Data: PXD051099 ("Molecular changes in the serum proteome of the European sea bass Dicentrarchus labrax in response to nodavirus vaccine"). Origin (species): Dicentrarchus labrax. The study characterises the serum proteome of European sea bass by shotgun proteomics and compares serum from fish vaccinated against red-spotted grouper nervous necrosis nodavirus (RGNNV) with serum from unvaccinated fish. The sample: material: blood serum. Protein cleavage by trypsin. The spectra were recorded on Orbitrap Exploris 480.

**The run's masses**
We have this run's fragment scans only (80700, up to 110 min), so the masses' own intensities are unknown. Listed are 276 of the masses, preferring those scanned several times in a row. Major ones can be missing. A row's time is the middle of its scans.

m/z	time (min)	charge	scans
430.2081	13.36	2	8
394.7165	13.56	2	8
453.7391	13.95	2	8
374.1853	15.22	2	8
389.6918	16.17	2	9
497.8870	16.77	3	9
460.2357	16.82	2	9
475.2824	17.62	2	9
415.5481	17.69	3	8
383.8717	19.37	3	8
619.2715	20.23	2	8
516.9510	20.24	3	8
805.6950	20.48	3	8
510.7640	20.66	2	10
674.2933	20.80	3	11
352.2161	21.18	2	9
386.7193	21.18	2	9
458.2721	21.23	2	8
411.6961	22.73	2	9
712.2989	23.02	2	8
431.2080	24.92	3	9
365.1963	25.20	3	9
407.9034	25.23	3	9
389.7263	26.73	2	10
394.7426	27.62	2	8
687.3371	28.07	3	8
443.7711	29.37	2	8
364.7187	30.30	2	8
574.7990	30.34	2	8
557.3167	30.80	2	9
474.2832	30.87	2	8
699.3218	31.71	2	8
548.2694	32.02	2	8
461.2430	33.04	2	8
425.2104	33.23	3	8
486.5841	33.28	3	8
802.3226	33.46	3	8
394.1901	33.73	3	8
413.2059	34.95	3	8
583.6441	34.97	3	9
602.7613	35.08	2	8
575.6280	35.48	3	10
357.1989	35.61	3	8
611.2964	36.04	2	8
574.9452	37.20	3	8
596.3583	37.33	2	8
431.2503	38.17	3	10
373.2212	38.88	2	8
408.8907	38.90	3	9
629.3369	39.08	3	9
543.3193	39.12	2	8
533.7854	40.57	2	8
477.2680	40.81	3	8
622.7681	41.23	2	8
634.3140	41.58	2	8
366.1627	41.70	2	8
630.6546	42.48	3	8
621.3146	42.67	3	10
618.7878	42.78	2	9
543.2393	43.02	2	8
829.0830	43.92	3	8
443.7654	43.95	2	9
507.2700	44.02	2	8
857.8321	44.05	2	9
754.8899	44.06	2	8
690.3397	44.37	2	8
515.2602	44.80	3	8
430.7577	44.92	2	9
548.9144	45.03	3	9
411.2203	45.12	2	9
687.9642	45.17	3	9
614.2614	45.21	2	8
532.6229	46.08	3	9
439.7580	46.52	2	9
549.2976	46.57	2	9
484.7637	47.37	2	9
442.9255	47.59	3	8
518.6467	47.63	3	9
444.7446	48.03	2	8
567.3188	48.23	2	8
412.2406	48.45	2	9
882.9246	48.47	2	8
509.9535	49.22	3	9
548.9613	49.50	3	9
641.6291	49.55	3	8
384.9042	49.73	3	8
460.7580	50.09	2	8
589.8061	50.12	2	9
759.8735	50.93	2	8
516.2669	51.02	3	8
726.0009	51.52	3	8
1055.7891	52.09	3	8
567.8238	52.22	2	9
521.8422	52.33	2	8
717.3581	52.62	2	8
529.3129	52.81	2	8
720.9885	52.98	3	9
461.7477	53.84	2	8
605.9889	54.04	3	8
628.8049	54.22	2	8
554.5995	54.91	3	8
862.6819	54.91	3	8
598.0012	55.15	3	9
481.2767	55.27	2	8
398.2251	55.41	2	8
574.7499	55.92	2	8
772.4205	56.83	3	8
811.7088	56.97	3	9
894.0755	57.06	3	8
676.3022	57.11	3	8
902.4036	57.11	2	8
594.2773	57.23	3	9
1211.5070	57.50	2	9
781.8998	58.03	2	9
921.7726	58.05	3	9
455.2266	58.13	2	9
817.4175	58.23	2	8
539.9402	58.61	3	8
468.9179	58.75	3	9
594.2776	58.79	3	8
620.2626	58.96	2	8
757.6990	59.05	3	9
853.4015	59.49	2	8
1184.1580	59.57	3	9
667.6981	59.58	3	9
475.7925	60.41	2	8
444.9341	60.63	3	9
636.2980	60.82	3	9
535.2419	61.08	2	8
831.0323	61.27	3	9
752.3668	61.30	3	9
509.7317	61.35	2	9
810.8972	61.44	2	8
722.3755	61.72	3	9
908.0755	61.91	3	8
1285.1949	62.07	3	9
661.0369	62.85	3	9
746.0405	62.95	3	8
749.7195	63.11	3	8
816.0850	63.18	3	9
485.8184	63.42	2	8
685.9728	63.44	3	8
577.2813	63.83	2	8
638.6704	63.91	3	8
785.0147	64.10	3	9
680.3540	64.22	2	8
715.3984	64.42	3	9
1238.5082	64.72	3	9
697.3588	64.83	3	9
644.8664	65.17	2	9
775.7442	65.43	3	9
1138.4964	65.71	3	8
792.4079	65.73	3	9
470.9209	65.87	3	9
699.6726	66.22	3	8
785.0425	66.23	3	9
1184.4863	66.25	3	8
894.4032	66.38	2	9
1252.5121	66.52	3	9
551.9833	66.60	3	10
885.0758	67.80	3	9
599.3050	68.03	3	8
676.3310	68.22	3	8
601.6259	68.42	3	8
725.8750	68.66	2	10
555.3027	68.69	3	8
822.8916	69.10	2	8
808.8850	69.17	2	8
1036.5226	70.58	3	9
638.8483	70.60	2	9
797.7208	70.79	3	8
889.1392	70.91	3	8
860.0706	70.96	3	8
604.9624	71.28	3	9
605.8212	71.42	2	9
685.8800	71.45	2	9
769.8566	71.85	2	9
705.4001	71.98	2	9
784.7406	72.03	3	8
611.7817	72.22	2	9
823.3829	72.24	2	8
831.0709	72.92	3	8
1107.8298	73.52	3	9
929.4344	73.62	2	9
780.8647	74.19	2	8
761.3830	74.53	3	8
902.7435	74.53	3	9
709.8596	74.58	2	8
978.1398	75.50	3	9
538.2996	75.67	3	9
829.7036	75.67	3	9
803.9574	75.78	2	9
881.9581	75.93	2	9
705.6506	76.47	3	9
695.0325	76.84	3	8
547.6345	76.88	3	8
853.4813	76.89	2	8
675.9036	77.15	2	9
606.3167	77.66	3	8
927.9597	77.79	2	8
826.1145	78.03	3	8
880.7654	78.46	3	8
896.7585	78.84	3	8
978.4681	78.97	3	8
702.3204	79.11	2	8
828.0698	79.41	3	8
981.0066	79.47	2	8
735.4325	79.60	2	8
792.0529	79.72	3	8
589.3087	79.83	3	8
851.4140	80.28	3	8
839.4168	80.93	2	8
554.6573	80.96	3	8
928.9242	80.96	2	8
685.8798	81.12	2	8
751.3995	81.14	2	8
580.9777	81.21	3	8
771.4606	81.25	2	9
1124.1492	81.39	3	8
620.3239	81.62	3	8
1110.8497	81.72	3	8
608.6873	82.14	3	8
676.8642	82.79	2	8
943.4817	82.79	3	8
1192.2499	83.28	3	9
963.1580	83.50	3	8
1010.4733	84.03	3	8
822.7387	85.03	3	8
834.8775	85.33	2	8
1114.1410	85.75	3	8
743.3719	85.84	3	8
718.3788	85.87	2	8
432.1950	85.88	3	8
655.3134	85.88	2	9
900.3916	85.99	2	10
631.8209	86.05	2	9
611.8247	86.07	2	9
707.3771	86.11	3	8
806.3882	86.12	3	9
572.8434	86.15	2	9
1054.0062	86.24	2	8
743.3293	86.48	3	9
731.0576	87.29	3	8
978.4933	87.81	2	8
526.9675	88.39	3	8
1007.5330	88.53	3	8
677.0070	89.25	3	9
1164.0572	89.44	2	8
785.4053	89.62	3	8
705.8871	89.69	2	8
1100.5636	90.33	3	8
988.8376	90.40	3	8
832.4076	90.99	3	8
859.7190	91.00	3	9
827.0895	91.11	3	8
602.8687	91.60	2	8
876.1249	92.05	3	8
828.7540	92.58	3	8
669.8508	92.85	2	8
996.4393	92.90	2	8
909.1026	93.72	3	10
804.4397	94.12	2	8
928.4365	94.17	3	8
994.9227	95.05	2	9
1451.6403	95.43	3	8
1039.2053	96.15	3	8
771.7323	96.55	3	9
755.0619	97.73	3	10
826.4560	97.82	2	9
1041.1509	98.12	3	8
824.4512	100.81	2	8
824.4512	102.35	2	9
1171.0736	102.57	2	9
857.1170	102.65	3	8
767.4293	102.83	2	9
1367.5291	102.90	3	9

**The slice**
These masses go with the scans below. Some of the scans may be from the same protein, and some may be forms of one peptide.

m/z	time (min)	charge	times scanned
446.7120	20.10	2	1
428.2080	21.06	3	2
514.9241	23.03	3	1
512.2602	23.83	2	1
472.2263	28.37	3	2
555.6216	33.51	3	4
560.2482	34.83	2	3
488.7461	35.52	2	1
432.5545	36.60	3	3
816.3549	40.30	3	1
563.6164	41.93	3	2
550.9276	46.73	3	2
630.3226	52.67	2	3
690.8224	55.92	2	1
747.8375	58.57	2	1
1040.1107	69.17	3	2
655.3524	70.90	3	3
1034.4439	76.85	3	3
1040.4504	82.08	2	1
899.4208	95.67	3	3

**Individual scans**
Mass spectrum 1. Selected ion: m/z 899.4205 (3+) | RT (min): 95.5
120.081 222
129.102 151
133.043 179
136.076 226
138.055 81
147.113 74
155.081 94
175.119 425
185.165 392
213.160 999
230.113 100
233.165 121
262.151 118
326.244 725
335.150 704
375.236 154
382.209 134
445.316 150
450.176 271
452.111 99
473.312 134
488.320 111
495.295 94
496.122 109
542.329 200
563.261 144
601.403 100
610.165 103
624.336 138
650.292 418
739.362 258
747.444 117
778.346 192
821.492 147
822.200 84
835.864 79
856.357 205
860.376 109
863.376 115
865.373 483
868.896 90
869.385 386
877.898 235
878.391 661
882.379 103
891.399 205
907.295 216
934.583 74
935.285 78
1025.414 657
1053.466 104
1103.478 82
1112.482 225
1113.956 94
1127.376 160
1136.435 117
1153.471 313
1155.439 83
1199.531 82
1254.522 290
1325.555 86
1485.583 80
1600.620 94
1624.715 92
Shortlist:
1. VLLFPGLNLEDC(cam)ATQC(cam)SQSLDC(cam)R, probability 99%
Assigned peaks: 120.081 -> immonium F | 133.043 -> immonium C(cam) | 155.081 -> int PG | 175.119 -> y1 | 185.165 -> a2 | 213.160 -> b2 | 230.113 -> int TQ | 326.244 -> b3 | 335.150 -> y2 | 382.209 -> int PGLN | 445.316 -> a4 | 450.176 -> y3 | 473.312 -> b4 | 495.295 -> int PGLNL | 563.261 -> y4 | 624.336 -> int PGLNLE | 650.292 -> y5 | 778.346 -> y6 | 1025.414 -> y8 | 1103.478 -> y19-18(2+) | 1112.482 -> y19(2+) | 1136.435 -> y9-17 | 1153.471 -> y9 | 1254.522 -> y10 | 1325.555 -> y11 | 1485.583 -> y12 | 1600.620 -> y13

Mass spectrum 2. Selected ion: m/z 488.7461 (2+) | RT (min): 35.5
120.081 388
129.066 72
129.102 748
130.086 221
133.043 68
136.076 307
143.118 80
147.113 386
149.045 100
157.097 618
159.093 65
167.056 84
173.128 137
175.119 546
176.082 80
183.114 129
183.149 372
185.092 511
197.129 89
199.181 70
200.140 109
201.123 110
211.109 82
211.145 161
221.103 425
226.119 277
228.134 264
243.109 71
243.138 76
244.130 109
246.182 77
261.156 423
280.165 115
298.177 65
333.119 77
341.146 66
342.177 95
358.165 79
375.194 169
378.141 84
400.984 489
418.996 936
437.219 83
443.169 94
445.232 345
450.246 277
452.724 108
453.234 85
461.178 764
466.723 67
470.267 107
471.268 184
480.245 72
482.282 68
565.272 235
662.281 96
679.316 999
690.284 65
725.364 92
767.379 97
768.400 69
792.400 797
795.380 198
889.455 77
Shortlist:
1. SPLNDFQR, probability 99%
Assigned peaks: 120.081 -> immonium F | 157.097 -> a2 | 175.119 -> y1 | 185.092 -> b2 | 280.165 -> b3-18 | 298.177 -> b3 | 445.232 -> y7(2+) | 450.246 -> y3 | 565.272 -> y4 | 679.316 -> y5 | 792.400 -> y6 | 889.455 -> y7

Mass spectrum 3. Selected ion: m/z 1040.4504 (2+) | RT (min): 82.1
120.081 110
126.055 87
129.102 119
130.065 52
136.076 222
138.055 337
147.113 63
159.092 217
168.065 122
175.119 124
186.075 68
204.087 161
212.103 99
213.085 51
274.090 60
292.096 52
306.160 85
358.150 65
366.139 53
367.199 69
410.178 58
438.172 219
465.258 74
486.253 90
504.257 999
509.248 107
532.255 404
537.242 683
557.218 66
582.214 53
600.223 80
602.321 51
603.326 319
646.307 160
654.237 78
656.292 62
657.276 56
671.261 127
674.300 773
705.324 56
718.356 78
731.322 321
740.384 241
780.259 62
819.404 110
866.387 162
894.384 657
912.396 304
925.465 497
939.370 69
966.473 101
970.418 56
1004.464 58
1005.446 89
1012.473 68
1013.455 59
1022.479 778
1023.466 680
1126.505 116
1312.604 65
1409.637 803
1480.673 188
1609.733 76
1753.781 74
Shortlist:
1. NPDGSEAPWC(cam)FTSVPEMR, probability 99%
Assigned peaks: 120.081 -> immonium F | 159.092 -> immonium W | 175.119 -> y1 | 212.103 -> b2 | 306.160 -> y2 | 366.139 -> b4-18 | 532.255 -> y4 | 557.218 -> int PDGSEA | 582.214 -> b6-18 | 600.223 -> b6 | 654.237 -> b7-17 | 671.261 -> b7 | 705.324 -> y11(2+) | 718.356 -> y6 | 819.404 -> y7 | 966.473 -> y8 | 1126.505 -> y9 | 1409.637 -> y11 | 1480.673 -> y12 | 1753.781 -> y15

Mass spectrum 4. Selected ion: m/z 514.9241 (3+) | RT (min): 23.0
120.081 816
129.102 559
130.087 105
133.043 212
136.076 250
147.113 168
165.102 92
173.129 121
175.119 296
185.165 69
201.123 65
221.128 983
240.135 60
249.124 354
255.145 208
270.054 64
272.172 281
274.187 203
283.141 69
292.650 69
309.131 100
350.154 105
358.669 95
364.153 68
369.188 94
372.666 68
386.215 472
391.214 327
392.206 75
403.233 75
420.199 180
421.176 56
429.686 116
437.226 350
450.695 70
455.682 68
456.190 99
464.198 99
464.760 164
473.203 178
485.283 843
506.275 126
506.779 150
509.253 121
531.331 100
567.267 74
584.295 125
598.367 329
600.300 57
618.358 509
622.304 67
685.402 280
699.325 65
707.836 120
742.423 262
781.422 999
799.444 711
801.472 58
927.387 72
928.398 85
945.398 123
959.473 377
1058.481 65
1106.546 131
Shortlist:
1. KGNHFC(cam)GGSLVNPR, probability 99%
Assigned peaks: 120.081 -> immonium F | 133.043 -> immonium C(cam) | 173.129 -> int SL-28 | 175.119 -> y1 | 201.123 -> int SL | 255.145 -> y2-17 | 272.172 -> y2 | 283.141 -> b3-17 | 292.650 -> b5(2+) | 309.131 -> int GNH | 364.153 -> b6-17(2+) | 369.188 -> y3-17 | 372.666 -> b6(2+) | 386.215 -> y3 | 420.199 -> b4-17 | 421.176 -> b8-17(2+) | 429.686 -> b8(2+) | 437.226 -> b4 | 464.198 -> b9-18(2+) | 473.203 -> b9(2+) | 485.283 -> y4 | 509.253 -> precursor-17(3+) | 567.267 -> b5-17 | 584.295 -> b5 | 598.367 -> y5 | 622.304 -> y11(2+) | 685.402 -> y6 | 699.325 -> y13-17(2+) | 707.836 -> y13(2+) | 742.423 -> y7 | 799.444 -> y8 | 927.387 -> b9-18 | 928.398 -> b9-18 M+1 | 945.398 -> b9 | 959.473 -> y9 | 1058.481 -> b10 | 1106.546 -> y10

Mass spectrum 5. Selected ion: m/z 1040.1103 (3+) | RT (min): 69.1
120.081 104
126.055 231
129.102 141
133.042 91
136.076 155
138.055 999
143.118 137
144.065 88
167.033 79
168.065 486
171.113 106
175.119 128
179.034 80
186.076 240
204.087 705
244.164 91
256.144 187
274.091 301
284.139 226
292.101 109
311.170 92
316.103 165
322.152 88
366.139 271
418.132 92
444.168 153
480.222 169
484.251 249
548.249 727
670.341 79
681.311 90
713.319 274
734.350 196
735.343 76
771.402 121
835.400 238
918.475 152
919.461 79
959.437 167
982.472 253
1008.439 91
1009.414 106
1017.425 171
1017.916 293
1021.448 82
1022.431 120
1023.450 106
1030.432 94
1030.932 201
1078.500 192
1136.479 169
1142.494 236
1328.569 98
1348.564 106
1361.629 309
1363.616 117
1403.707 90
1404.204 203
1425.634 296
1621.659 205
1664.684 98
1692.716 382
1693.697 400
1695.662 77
Shortlist:
1. GLEENYC(cam)RNPDGSEAPWC(cam)FTSVPEM(ox)R with an M+1 precursor, probability 98%
Assigned peaks: 120.081 -> immonium F | 133.042 -> immonium C(cam) | 136.076 -> immonium Y | 143.118 -> a2 | 171.113 -> b2 | 175.119 -> y1 | 322.152 -> y2 | 444.168 -> int PWC(cam) | 484.251 -> y4-64 | 548.249 -> y4 | 713.319 -> y11(2+) | 734.350 -> y6 | 771.402 -> y7-64 | 835.400 -> y7 | 982.472 -> y8 | 1022.431 -> b8 | 1078.500 -> y9-64 | 1136.479 -> b9 | 1142.494 -> y9 | 1328.569 -> y10 | 1348.564 -> b11 | 1361.629 -> y11-64 | 1425.634 -> y11 | 1621.659 -> b14 | 1692.716 -> b15

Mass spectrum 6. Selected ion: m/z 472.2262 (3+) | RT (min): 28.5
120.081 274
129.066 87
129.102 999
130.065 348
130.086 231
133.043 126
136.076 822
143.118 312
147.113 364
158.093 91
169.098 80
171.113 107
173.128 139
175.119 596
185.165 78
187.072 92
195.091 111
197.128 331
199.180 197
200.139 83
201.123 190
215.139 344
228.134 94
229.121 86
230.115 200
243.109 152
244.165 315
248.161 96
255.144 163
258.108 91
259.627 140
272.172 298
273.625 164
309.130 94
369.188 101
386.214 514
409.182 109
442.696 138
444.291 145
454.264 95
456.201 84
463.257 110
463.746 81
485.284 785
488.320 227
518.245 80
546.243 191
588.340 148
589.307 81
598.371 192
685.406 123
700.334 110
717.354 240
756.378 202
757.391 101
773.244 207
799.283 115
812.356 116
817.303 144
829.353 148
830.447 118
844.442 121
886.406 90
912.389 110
Relative to scan 4, the neutral mass is about 128.09 Da lighter. The peaks in common include that scan's y1, y2, y3, y4, y5 and y6. Shifted by that mass: scan 4's b4 to 309.130 (b3 here), b5 to 456.201 (b4 here), b9 to 817.303 (b8 here).
Shortlist:
1. GNHFC(cam)GGSLVNPR, probability 99%
Assigned peaks: 120.081 -> immonium F | 133.043 -> immonium C(cam) | 158.093 -> y1-17 | 175.119 -> y1 | 255.144 -> y2-17 | 272.172 -> y2 | 309.130 -> b3 | 369.188 -> y3-17 | 386.214 -> y3 | 456.201 -> b4 | 485.284 -> y4 | 598.371 -> y5 | 685.406 -> y6 | 799.283 -> b8-18 | 817.303 -> b8 | 912.389 -> b9-18

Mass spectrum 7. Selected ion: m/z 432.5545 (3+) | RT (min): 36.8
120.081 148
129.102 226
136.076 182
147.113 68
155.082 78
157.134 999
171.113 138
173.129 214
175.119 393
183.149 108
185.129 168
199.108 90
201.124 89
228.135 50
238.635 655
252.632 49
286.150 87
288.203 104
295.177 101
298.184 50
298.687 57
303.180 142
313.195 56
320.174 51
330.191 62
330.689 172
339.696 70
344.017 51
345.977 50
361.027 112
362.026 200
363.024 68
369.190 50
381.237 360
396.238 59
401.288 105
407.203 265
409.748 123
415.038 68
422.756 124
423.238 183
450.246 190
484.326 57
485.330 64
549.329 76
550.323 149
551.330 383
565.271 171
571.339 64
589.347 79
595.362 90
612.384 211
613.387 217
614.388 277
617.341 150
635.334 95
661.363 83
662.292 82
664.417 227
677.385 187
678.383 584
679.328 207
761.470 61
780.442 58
Relative to scan 2, the neutral mass is about 319.16 Da heavier. Shared peaks include scan 2's y1, y3 and y4. Moved by the same mass: scan 2's b3 to 617.341 (b5 here).
Shortlist:
1. YRSPLNDFQR, probability 99%
Assigned peaks: 120.081 -> immonium F | 136.076 -> immonium Y | 175.119 -> y1 | 252.632 -> b4(2+) | 286.150 -> y2-17 | 303.180 -> y2 | 320.174 -> b2 | 407.203 -> b3 | 450.246 -> y3 | 565.271 -> y4 | 589.347 -> a5 | 617.341 -> b5 | 662.292 -> y5-17

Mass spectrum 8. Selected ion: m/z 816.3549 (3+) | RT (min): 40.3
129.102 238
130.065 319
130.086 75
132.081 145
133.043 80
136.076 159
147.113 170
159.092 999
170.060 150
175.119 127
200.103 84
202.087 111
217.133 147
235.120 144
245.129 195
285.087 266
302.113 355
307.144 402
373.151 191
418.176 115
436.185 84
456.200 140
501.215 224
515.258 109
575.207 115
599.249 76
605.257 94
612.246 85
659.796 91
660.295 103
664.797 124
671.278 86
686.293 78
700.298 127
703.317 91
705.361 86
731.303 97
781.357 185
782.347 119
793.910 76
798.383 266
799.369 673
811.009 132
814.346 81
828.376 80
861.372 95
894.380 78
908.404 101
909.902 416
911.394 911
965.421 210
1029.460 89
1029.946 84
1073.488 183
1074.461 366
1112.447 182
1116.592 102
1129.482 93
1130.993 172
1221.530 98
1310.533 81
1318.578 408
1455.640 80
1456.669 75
Shortlist:
1. WDAQQPHEHPFYPNTYEC(cam)K, probability 99%
Assigned peaks: 129.102 -> y1-18 | 130.086 -> y1-17 | 133.043 -> immonium C(cam) | 136.076 -> immonium Y | 147.113 -> y1 | 159.092 -> immonium W | 200.103 -> int AQ | 217.133 -> int PF-28 | 235.120 -> int PH | 245.129 -> int PF | 302.113 -> b2 | 307.144 -> y2 | 373.151 -> b3 | 418.176 -> y3-18 | 436.185 -> y3 | 456.200 -> y7(2+) | 501.215 -> b4 | 599.249 -> y4 | 605.257 -> b10-17(2+) | 612.246 -> b5-17 | 659.796 -> y10(2+) | 660.295 -> y10(2+) M+1 | 700.298 -> y5 | 814.346 -> y6 | 861.372 -> y13(2+) | 894.380 -> y7-17 | 909.902 -> y14(2+) | 911.394 -> y7 | 965.421 -> y15-17(2+) | 1029.460 -> y16-17(2+) | 1073.488 -> y17(2+) | 1074.461 -> y8 | 1112.447 -> b9-17 | 1129.482 -> b9 | 1130.993 -> y18(2+) | 1221.530 -> y9 | 1318.578 -> y10 | 1455.640 -> y11

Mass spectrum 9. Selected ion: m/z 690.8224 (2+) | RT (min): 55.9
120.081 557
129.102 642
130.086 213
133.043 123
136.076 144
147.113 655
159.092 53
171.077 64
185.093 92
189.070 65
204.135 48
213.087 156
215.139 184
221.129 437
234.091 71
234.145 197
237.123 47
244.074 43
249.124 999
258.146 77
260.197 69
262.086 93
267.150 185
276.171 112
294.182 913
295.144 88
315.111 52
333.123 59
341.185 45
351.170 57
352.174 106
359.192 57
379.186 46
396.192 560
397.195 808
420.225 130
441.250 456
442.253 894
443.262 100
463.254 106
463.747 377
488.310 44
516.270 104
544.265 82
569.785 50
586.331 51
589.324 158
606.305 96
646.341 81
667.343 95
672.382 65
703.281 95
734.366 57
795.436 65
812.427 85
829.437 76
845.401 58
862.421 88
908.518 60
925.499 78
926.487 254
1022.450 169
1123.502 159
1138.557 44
Shortlist:
1. SGLTC(cam)QQWWSK, probability 99%
Assigned peaks: 129.102 -> y1-18 | 130.086 -> y1-17 | 133.043 -> immonium C(cam) | 147.113 -> y1 | 159.092 -> immonium W | 234.145 -> y2 | 258.146 -> b3 | 341.185 -> b4-18 | 359.192 -> b4 | 420.225 -> y3 | 606.305 -> y4 | 734.366 -> y5 | 845.401 -> y6-17 | 862.421 -> y6 | 1022.450 -> y7 | 1123.502 -> y8

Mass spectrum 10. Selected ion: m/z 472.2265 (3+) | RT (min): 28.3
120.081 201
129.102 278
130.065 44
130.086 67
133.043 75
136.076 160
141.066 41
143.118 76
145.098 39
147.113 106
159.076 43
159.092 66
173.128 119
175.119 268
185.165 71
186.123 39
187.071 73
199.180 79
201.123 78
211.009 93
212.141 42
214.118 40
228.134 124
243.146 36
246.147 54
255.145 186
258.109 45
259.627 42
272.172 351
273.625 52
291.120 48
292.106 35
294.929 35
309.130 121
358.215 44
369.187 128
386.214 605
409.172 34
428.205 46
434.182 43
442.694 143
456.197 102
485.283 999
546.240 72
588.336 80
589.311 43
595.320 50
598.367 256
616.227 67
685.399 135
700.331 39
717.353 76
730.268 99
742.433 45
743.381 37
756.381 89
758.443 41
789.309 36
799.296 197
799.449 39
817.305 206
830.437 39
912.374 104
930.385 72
Same precursor as scan 6 and at about the same time. Recurring here: scan 6's b4, b8, y1, y2, y3, y4, y5 and y6.
Shortlist:
1. GNHFC(cam)GGSLVNPR, probability 99%
Assigned peaks: 120.081 -> immonium F | 133.043 -> immonium C(cam) | 173.128 -> int SL-28 | 175.119 -> y1 | 186.123 -> int VN-28 | 201.123 -> int SL | 214.118 -> int VN | 243.146 -> y4(2+) | 255.145 -> y2-17 | 272.172 -> y2 | 291.120 -> b3-18 | 292.106 -> b3-17 | 309.130 -> b3 | 369.187 -> y3-17 | 386.214 -> y3 | 428.205 -> a4 | 456.197 -> b4 | 485.283 -> y4 | 598.367 -> y5 | 616.227 -> b5 | 685.399 -> y6 | 730.268 -> b7 | 789.309 -> a8 | 799.296 -> b8-18 | 799.449 -> y8 | 817.305 -> b8 | 912.374 -> b9-18 | 930.385 -> b9

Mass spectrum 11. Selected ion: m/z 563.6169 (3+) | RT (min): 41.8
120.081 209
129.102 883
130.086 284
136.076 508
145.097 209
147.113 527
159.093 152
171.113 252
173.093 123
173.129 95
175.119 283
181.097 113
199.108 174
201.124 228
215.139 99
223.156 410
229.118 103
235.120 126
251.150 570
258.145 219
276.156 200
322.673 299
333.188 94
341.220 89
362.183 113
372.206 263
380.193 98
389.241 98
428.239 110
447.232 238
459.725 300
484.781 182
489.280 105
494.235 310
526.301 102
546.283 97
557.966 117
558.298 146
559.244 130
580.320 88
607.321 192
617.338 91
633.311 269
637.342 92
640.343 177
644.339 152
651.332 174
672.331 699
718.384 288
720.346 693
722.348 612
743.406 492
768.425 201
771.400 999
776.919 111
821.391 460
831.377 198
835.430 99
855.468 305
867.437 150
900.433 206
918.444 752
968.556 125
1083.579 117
Shortlist:
1. SEGRELVPTSWNSAR, probability 99%
Assigned peaks: 159.093 -> immonium W | 175.119 -> y1 | 333.188 -> y3 | 447.232 -> y4 | 459.725 -> y8(2+) | 559.244 -> b5 | 633.311 -> y5 | 644.339 -> a6 | 672.331 -> b6 | 720.346 -> y6 | 722.348 -> b13(2+) | 743.406 -> a7 | 771.400 -> b7 | 821.391 -> y7 | 900.433 -> y8-18 | 918.444 -> y8

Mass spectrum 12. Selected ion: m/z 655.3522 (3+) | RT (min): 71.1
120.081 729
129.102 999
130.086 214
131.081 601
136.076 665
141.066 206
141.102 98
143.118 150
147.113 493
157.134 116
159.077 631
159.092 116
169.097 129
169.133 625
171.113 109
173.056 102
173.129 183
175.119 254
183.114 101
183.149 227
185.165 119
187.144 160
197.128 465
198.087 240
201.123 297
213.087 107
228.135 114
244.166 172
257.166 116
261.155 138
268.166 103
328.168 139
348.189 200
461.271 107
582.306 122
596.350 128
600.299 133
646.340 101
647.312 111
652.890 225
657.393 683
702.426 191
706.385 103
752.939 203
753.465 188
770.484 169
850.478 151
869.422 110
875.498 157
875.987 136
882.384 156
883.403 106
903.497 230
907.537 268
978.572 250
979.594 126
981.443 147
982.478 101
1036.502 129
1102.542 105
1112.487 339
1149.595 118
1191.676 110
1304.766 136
Shortlist:
1. GTGDETVLNVAHIPVLSNK, probability 99%
Assigned peaks: 129.102 -> y1-18 | 130.086 -> y1-17 | 131.081 -> y2(2+) | 141.066 -> b2-18 | 147.113 -> y1 | 159.077 -> b2 | 198.087 -> b3-18 | 261.155 -> y2 | 348.189 -> y3 | 461.271 -> y4 | 596.350 -> y11(2+) | 652.890 -> y12(2+) | 657.393 -> y6 | 702.426 -> y13(2+) | 752.939 -> y14(2+) | 770.484 -> y7 | 903.497 -> y17(2+) | 907.537 -> y8 | 978.572 -> y9 | 1191.676 -> y11 | 1304.766 -> y12

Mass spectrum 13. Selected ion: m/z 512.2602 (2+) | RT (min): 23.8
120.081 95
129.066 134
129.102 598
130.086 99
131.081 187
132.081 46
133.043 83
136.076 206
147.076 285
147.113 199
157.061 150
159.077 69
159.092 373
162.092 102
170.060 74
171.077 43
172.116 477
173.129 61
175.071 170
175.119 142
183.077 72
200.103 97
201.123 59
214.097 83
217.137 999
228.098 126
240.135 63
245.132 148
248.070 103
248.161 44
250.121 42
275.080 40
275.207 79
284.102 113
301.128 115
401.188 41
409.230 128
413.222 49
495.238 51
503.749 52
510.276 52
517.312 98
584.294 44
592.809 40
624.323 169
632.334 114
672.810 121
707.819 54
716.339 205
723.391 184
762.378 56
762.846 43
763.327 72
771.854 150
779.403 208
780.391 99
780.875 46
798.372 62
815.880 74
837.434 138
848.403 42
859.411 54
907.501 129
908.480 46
Shortlist:
1. WNVNTPHR, probability 99%
Assigned peaks: 159.092 -> immonium W | 175.119 -> y1 | 284.102 -> b2-17 | 301.128 -> b2 | 409.230 -> y3 | 503.749 -> precursor-17(2+) | 510.276 -> y4 | 624.323 -> y5 | 723.391 -> y6 | 837.434 -> y7

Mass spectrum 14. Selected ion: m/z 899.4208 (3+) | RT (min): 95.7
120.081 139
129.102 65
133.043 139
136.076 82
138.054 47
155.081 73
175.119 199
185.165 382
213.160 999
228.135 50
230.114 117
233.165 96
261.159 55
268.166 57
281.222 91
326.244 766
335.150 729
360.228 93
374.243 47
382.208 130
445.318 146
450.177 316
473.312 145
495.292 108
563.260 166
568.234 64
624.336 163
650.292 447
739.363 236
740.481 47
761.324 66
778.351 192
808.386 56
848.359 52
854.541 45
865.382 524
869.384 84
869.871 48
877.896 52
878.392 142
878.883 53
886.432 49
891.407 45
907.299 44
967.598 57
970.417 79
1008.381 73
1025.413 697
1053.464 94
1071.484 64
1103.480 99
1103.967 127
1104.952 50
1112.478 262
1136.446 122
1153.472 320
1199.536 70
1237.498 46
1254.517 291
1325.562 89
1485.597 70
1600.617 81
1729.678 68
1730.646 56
The same precursor as scan 1 and at about the same time. Recurring here: scan 1's y6, y8, y9, y10, y11, y12, y13 and y19(2+).
Shortlist:
1. VLLFPGLNLEDC(cam)ATQC(cam)SQSLDC(cam)R, probability 99%
Assigned peaks: 120.081 -> immonium F | 133.043 -> immonium C(cam) | 155.081 -> int PG | 175.119 -> y1 | 185.165 -> a2 | 213.160 -> b2 | 228.135 -> int LN | 230.114 -> int TQ | 233.165 -> int LF-28 | 261.159 -> int LF | 268.166 -> int PGL | 326.244 -> b3 | 335.150 -> y2 | 374.243 -> int LLF | 382.208 -> int PGLN | 445.318 -> a4 | 450.177 -> y3 | 473.312 -> b4 | 495.292 -> int PGLNL | 563.260 -> y4 | 568.234 -> y9-18(2+) | 624.336 -> int PGLNLE | 650.292 -> y5 | 761.324 -> y6-17 | 778.351 -> y6 | 848.359 -> y7-17 | 865.382 -> y7 | 967.598 -> b9 | 1008.381 -> y8-17 | 1025.413 -> y8 | 1103.967 -> y19-17(2+) | 1112.478 -> y19(2+) | 1136.446 -> y9-17 | 1153.472 -> y9 | 1237.498 -> y10-17 | 1254.517 -> y10 | 1325.562 -> y11 | 1485.597 -> y12 | 1600.617 -> y13

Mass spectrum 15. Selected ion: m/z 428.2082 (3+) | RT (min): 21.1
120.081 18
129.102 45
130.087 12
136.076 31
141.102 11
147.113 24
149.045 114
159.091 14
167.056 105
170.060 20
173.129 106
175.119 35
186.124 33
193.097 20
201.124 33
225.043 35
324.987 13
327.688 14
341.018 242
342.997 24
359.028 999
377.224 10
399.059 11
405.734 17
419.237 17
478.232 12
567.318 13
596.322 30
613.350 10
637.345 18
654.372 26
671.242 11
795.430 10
Shortlist:
1. NVNC(cam)DLYEKK, probability 90%
Assigned peaks: 129.102 -> y1-18 | 130.087 -> y1-17 | 136.076 -> immonium Y | 147.113 -> y1 | 186.124 -> a2 | 478.232 -> y7(2+) | 567.318 -> y4 | 795.430 -> y6

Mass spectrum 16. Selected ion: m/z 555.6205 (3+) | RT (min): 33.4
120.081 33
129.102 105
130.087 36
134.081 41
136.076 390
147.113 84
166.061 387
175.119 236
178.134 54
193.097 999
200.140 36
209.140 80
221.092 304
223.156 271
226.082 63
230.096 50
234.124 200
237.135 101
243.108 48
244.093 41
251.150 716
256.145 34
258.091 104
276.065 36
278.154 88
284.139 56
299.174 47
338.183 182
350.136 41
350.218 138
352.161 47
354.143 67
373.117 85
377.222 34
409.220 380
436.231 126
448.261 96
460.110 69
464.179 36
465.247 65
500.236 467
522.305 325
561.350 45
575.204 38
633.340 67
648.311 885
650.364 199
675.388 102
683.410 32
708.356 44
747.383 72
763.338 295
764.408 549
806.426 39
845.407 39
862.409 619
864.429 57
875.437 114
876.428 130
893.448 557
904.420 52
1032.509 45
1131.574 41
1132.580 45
Shortlist:
1. HLPWVGDGSNAEVKR, probability 90%
Assigned peaks: 175.119 -> y1 | 223.156 -> a2 | 251.150 -> b2 | 1032.509 -> y10 | 1131.574 -> y11 | 1132.580 -> y11 M+1

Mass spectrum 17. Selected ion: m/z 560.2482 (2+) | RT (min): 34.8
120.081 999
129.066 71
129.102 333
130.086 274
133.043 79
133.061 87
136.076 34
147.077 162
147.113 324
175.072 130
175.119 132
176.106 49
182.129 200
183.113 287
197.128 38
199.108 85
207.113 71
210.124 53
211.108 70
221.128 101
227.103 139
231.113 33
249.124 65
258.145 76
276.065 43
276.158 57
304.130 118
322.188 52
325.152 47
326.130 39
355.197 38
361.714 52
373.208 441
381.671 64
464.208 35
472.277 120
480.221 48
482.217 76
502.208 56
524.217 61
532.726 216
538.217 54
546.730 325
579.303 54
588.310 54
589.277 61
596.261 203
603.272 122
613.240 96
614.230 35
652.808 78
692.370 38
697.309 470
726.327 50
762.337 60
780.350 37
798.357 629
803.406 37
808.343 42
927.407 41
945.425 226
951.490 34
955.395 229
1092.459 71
Shortlist:
1. SSFTTNC(cam)FR, probability 99%
Assigned peaks: 120.081 -> immonium F | 133.043 -> immonium C(cam) | 147.077 -> a2 | 175.072 -> b2 | 175.119 -> y1 | 304.130 -> b3-18 | 322.188 -> y2 | 464.208 -> y7-18(2+) | 482.217 -> y3 | 596.261 -> y4 | 697.309 -> y5 | 780.350 -> y6-18 | 798.357 -> y6 | 927.407 -> y7-18 | 945.425 -> y7

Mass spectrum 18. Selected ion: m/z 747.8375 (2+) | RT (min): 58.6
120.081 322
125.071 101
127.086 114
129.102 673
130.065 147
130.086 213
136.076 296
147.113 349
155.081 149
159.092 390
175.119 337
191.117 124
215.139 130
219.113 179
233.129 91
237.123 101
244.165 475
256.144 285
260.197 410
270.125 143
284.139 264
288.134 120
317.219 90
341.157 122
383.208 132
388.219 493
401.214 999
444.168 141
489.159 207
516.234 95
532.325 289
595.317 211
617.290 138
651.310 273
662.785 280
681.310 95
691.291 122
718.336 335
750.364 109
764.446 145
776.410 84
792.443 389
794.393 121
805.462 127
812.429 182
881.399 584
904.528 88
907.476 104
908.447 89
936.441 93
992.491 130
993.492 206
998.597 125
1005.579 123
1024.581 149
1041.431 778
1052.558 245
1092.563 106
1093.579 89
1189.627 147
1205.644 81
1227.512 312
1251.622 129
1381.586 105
Shortlist:
1. IGPWC(cam)YTTDPER, probability 99%
Assigned peaks: 136.076 -> immonium Y | 159.092 -> immonium W | 175.119 -> y1 | 401.214 -> y3 | 444.168 -> int PWC(cam) | 617.290 -> y5 | 662.785 -> y10(2+) | 691.291 -> y11(2+) | 718.336 -> y6 | 881.399 -> y7 | 1041.431 -> y8 | 1227.512 -> y9 | 1381.586 -> y11

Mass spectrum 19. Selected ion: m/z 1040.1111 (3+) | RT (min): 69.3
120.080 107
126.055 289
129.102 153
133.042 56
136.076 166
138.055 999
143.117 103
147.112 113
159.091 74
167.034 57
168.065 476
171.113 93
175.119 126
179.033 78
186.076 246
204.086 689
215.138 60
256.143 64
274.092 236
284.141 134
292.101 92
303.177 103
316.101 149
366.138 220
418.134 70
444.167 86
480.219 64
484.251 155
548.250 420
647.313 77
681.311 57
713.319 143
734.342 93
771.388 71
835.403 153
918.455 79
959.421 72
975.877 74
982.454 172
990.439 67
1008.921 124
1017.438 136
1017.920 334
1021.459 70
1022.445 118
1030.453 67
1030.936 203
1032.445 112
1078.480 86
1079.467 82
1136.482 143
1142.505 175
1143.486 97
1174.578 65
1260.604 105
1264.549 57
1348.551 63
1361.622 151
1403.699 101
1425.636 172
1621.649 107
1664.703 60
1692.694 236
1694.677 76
Shortlist:
1. GLEENYC(cam)RNPDGSEAPWC(cam)FTSVPEM(ox)R with an M+1 precursor, probability 95%
2. GLEENYC(cam)RNPDGSEAPWC(cam)FTSVP(ox)EMR with an M+1 precursor, probability 5%
Too few site-determining ions to place the modification firmly.
Assigned peaks under the best match: 120.080 -> immonium F | 133.042 -> immonium C(cam) | 136.076 -> immonium Y | 143.117 -> a2 | 159.091 -> immonium W | 171.113 -> b2 | 175.119 -> y1 | 444.167 -> int PWC(cam) | 484.251 -> y4-64 | 548.250 -> y4 | 647.313 -> y5 | 713.319 -> y11(2+) | 734.342 -> y6 | 835.403 -> y7 | 982.454 -> y8 | 1022.445 -> b8 | 1136.482 -> b9 | 1142.505 -> y9 | 1348.551 -> b11 | 1425.636 -> y11 | 1621.649 -> b14 | 1664.703 -> a15 | 1692.694 -> b15

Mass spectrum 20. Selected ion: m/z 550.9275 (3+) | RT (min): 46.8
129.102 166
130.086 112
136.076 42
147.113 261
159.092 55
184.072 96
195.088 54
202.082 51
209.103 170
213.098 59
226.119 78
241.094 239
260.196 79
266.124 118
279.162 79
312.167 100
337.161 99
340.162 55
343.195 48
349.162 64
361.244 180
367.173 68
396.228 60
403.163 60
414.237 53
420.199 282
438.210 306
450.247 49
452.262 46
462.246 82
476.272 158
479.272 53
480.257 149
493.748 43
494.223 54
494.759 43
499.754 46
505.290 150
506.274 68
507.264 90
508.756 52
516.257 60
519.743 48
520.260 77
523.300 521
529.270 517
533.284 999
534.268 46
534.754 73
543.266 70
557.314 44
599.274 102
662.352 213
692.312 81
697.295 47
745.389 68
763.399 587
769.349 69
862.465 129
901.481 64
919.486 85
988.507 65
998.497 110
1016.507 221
Shortlist:
1. IGPWC(cam)YTTDPERR, probability 90%
Assigned peaks: 136.076 -> immonium Y | 159.092 -> immonium W | 279.162 -> y4(2+) | 557.314 -> y4 | 599.274 -> y9(2+) | 692.312 -> y10(2+) | 769.349 -> y12(2+)

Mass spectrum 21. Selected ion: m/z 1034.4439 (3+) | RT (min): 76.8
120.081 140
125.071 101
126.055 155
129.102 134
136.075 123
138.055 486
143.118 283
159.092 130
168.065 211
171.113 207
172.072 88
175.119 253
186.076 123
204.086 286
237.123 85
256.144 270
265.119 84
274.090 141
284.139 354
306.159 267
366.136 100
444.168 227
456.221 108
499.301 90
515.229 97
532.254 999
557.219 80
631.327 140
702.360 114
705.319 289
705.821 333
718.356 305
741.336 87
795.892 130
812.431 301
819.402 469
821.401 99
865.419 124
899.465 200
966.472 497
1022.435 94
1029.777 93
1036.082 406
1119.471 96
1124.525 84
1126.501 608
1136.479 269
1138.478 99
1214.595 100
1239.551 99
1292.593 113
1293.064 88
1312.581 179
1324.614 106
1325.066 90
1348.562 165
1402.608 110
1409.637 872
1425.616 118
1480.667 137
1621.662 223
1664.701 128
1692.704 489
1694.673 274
Compared with scan 3, the neutral mass is about 1021.42 Da heavier. The peaks in common include that scan's y4, y6, y7, y8, y9, y11, y11(2+) and y12. Shifted by that mass: scan 3's b6 to 1621.662 (b14 here), b7 to 1692.704 (b15 here).
Shortlist:
1. GLEENYC(cam)RNPDGSEAPWC(cam)FTSVPEMR, probability 99%
Assigned peaks: 120.081 -> immonium F | 136.075 -> immonium Y | 143.118 -> a2 | 159.092 -> immonium W | 171.113 -> b2 | 175.119 -> y1 | 256.144 -> int PW-28 | 284.139 -> int PW | 306.159 -> y2 | 444.168 -> int PWC(cam) | 515.229 -> y4-17 | 532.254 -> y4 | 557.219 -> int PDGSEA | 631.327 -> y5 | 705.319 -> y11(2+) | 705.821 -> y11(2+) M+1 | 718.356 -> y6 | 819.402 -> y7 | 966.472 -> y8 | 1022.435 -> b8 | 1126.501 -> y9 | 1136.479 -> b9 | 1312.581 -> y10 | 1325.066 -> b23-18(2+) | 1348.562 -> b11 | 1409.637 -> y11 | 1480.667 -> y12 | 1621.662 -> b14 | 1664.701 -> a15 | 1692.704 -> b15

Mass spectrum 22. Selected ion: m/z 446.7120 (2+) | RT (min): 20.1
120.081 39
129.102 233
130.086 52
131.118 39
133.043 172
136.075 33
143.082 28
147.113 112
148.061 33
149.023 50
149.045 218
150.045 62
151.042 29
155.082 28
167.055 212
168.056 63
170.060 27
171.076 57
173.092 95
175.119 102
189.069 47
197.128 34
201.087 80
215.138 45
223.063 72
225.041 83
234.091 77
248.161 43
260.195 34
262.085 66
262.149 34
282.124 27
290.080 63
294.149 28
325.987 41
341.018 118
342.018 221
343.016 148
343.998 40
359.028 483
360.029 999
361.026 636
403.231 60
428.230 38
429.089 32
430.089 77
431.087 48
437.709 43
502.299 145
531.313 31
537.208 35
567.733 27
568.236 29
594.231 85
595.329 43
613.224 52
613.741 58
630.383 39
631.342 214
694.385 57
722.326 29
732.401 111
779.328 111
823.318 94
Shortlist:
1. C(cam)TEVRVE, probability 80%
Assigned peaks: 133.043 -> a1 | 148.061 -> y1 | 234.091 -> a2 | 262.085 -> b2 | 403.231 -> y3 | 437.709 -> precursor-18(2+) | 502.299 -> y4 | 631.342 -> y5

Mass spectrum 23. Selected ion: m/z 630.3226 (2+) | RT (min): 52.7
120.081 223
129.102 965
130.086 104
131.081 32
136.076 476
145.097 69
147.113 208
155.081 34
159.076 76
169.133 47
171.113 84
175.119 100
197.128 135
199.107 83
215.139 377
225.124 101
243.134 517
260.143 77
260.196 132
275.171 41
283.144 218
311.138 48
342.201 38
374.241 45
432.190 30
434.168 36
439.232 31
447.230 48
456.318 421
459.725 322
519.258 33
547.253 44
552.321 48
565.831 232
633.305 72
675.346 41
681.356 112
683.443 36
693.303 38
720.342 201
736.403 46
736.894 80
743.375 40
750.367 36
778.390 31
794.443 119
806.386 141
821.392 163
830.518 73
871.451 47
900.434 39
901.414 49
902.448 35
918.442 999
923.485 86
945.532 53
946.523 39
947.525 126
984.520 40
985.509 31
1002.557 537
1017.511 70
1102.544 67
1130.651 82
Compared with scan 11, this peptide measures about 429.20 Da lighter. The peaks in common include scan 11's y1, y4, y5, y6, y7, y8 and y8(2+). Moved by the same mass: that scan's b6 to 243.134 (b2 here), b7 to 342.201 (b3 here).
Shortlist:
1. ELVPTSWNSAR, probability 99%
Assigned peaks: 175.119 -> y1 | 215.139 -> a2 | 225.124 -> b2-18 | 243.134 -> b2 | 342.201 -> b3 | 447.230 -> y4 | 459.725 -> y8(2+) | 633.305 -> y5 | 720.342 -> y6 | 821.392 -> y7 | 900.434 -> y8-18 | 901.414 -> y8-17 | 918.442 -> y8 | 1017.511 -> y9

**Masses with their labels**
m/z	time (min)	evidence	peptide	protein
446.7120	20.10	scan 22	C(cam)TEVRVE (uncertain)	mst1, if the peptide is right
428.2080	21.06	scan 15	NVNC(cam)DLYEKK	mst1
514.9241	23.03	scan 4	KGNHFC(cam)GGSLVNPR	mst1
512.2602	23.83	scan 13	WNVNTPHR	mst1
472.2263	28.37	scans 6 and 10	GNHFC(cam)GGSLVNPR	mst1
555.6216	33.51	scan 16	HLPWVGDGSNAEVKR	mst1
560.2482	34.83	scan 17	SSFTTNC(cam)FR	mst1
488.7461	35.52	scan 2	SPLNDFQR	mst1
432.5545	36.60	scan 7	YRSPLNDFQR	mst1
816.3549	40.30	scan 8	WDAQQPHEHPFYPNTYEC(cam)K	mst1
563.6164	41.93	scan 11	SEGRELVPTSWNSAR	mst1
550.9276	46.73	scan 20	IGPWC(cam)YTTDPERR	mst1
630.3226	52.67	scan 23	ELVPTSWNSAR	mst1
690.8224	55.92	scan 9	SGLTC(cam)QQWWSK	mst1
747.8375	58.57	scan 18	IGPWC(cam)YTTDPER	mst1
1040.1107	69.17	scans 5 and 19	GLEENYC(cam)RNPDGSEAPWC(cam)FTSVPEM(ox)R with an M+1 precursor	mst1
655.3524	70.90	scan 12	GTGDETVLNVAHIPVLSNK	mst1
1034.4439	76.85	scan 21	GLEENYC(cam)RNPDGSEAPWC(cam)FTSVPEMR	mst1
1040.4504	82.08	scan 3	NPDGSEAPWC(cam)FTSVPEMR	mst1
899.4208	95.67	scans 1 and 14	VLLFPGLNLEDC(cam)ATQC(cam)SQSLDC(cam)R	mst1

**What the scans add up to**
- Scans 1, 2, 3, 4, 5, 6, 7, 8, 9, 10, 11, 12, 13, 14, 15, 16, 17, 18, 19, 20, 21 and 23: 18 peptides of Macrophage stimulating 1 (mst1, A0A8P4K5J9). These scans cover residues 75-122, 136-160, 183-193, 221-233, 335-343, 365-409, 452-459, 557-570 and 667-685 of its 766 residues. Scan 22 may belong here too.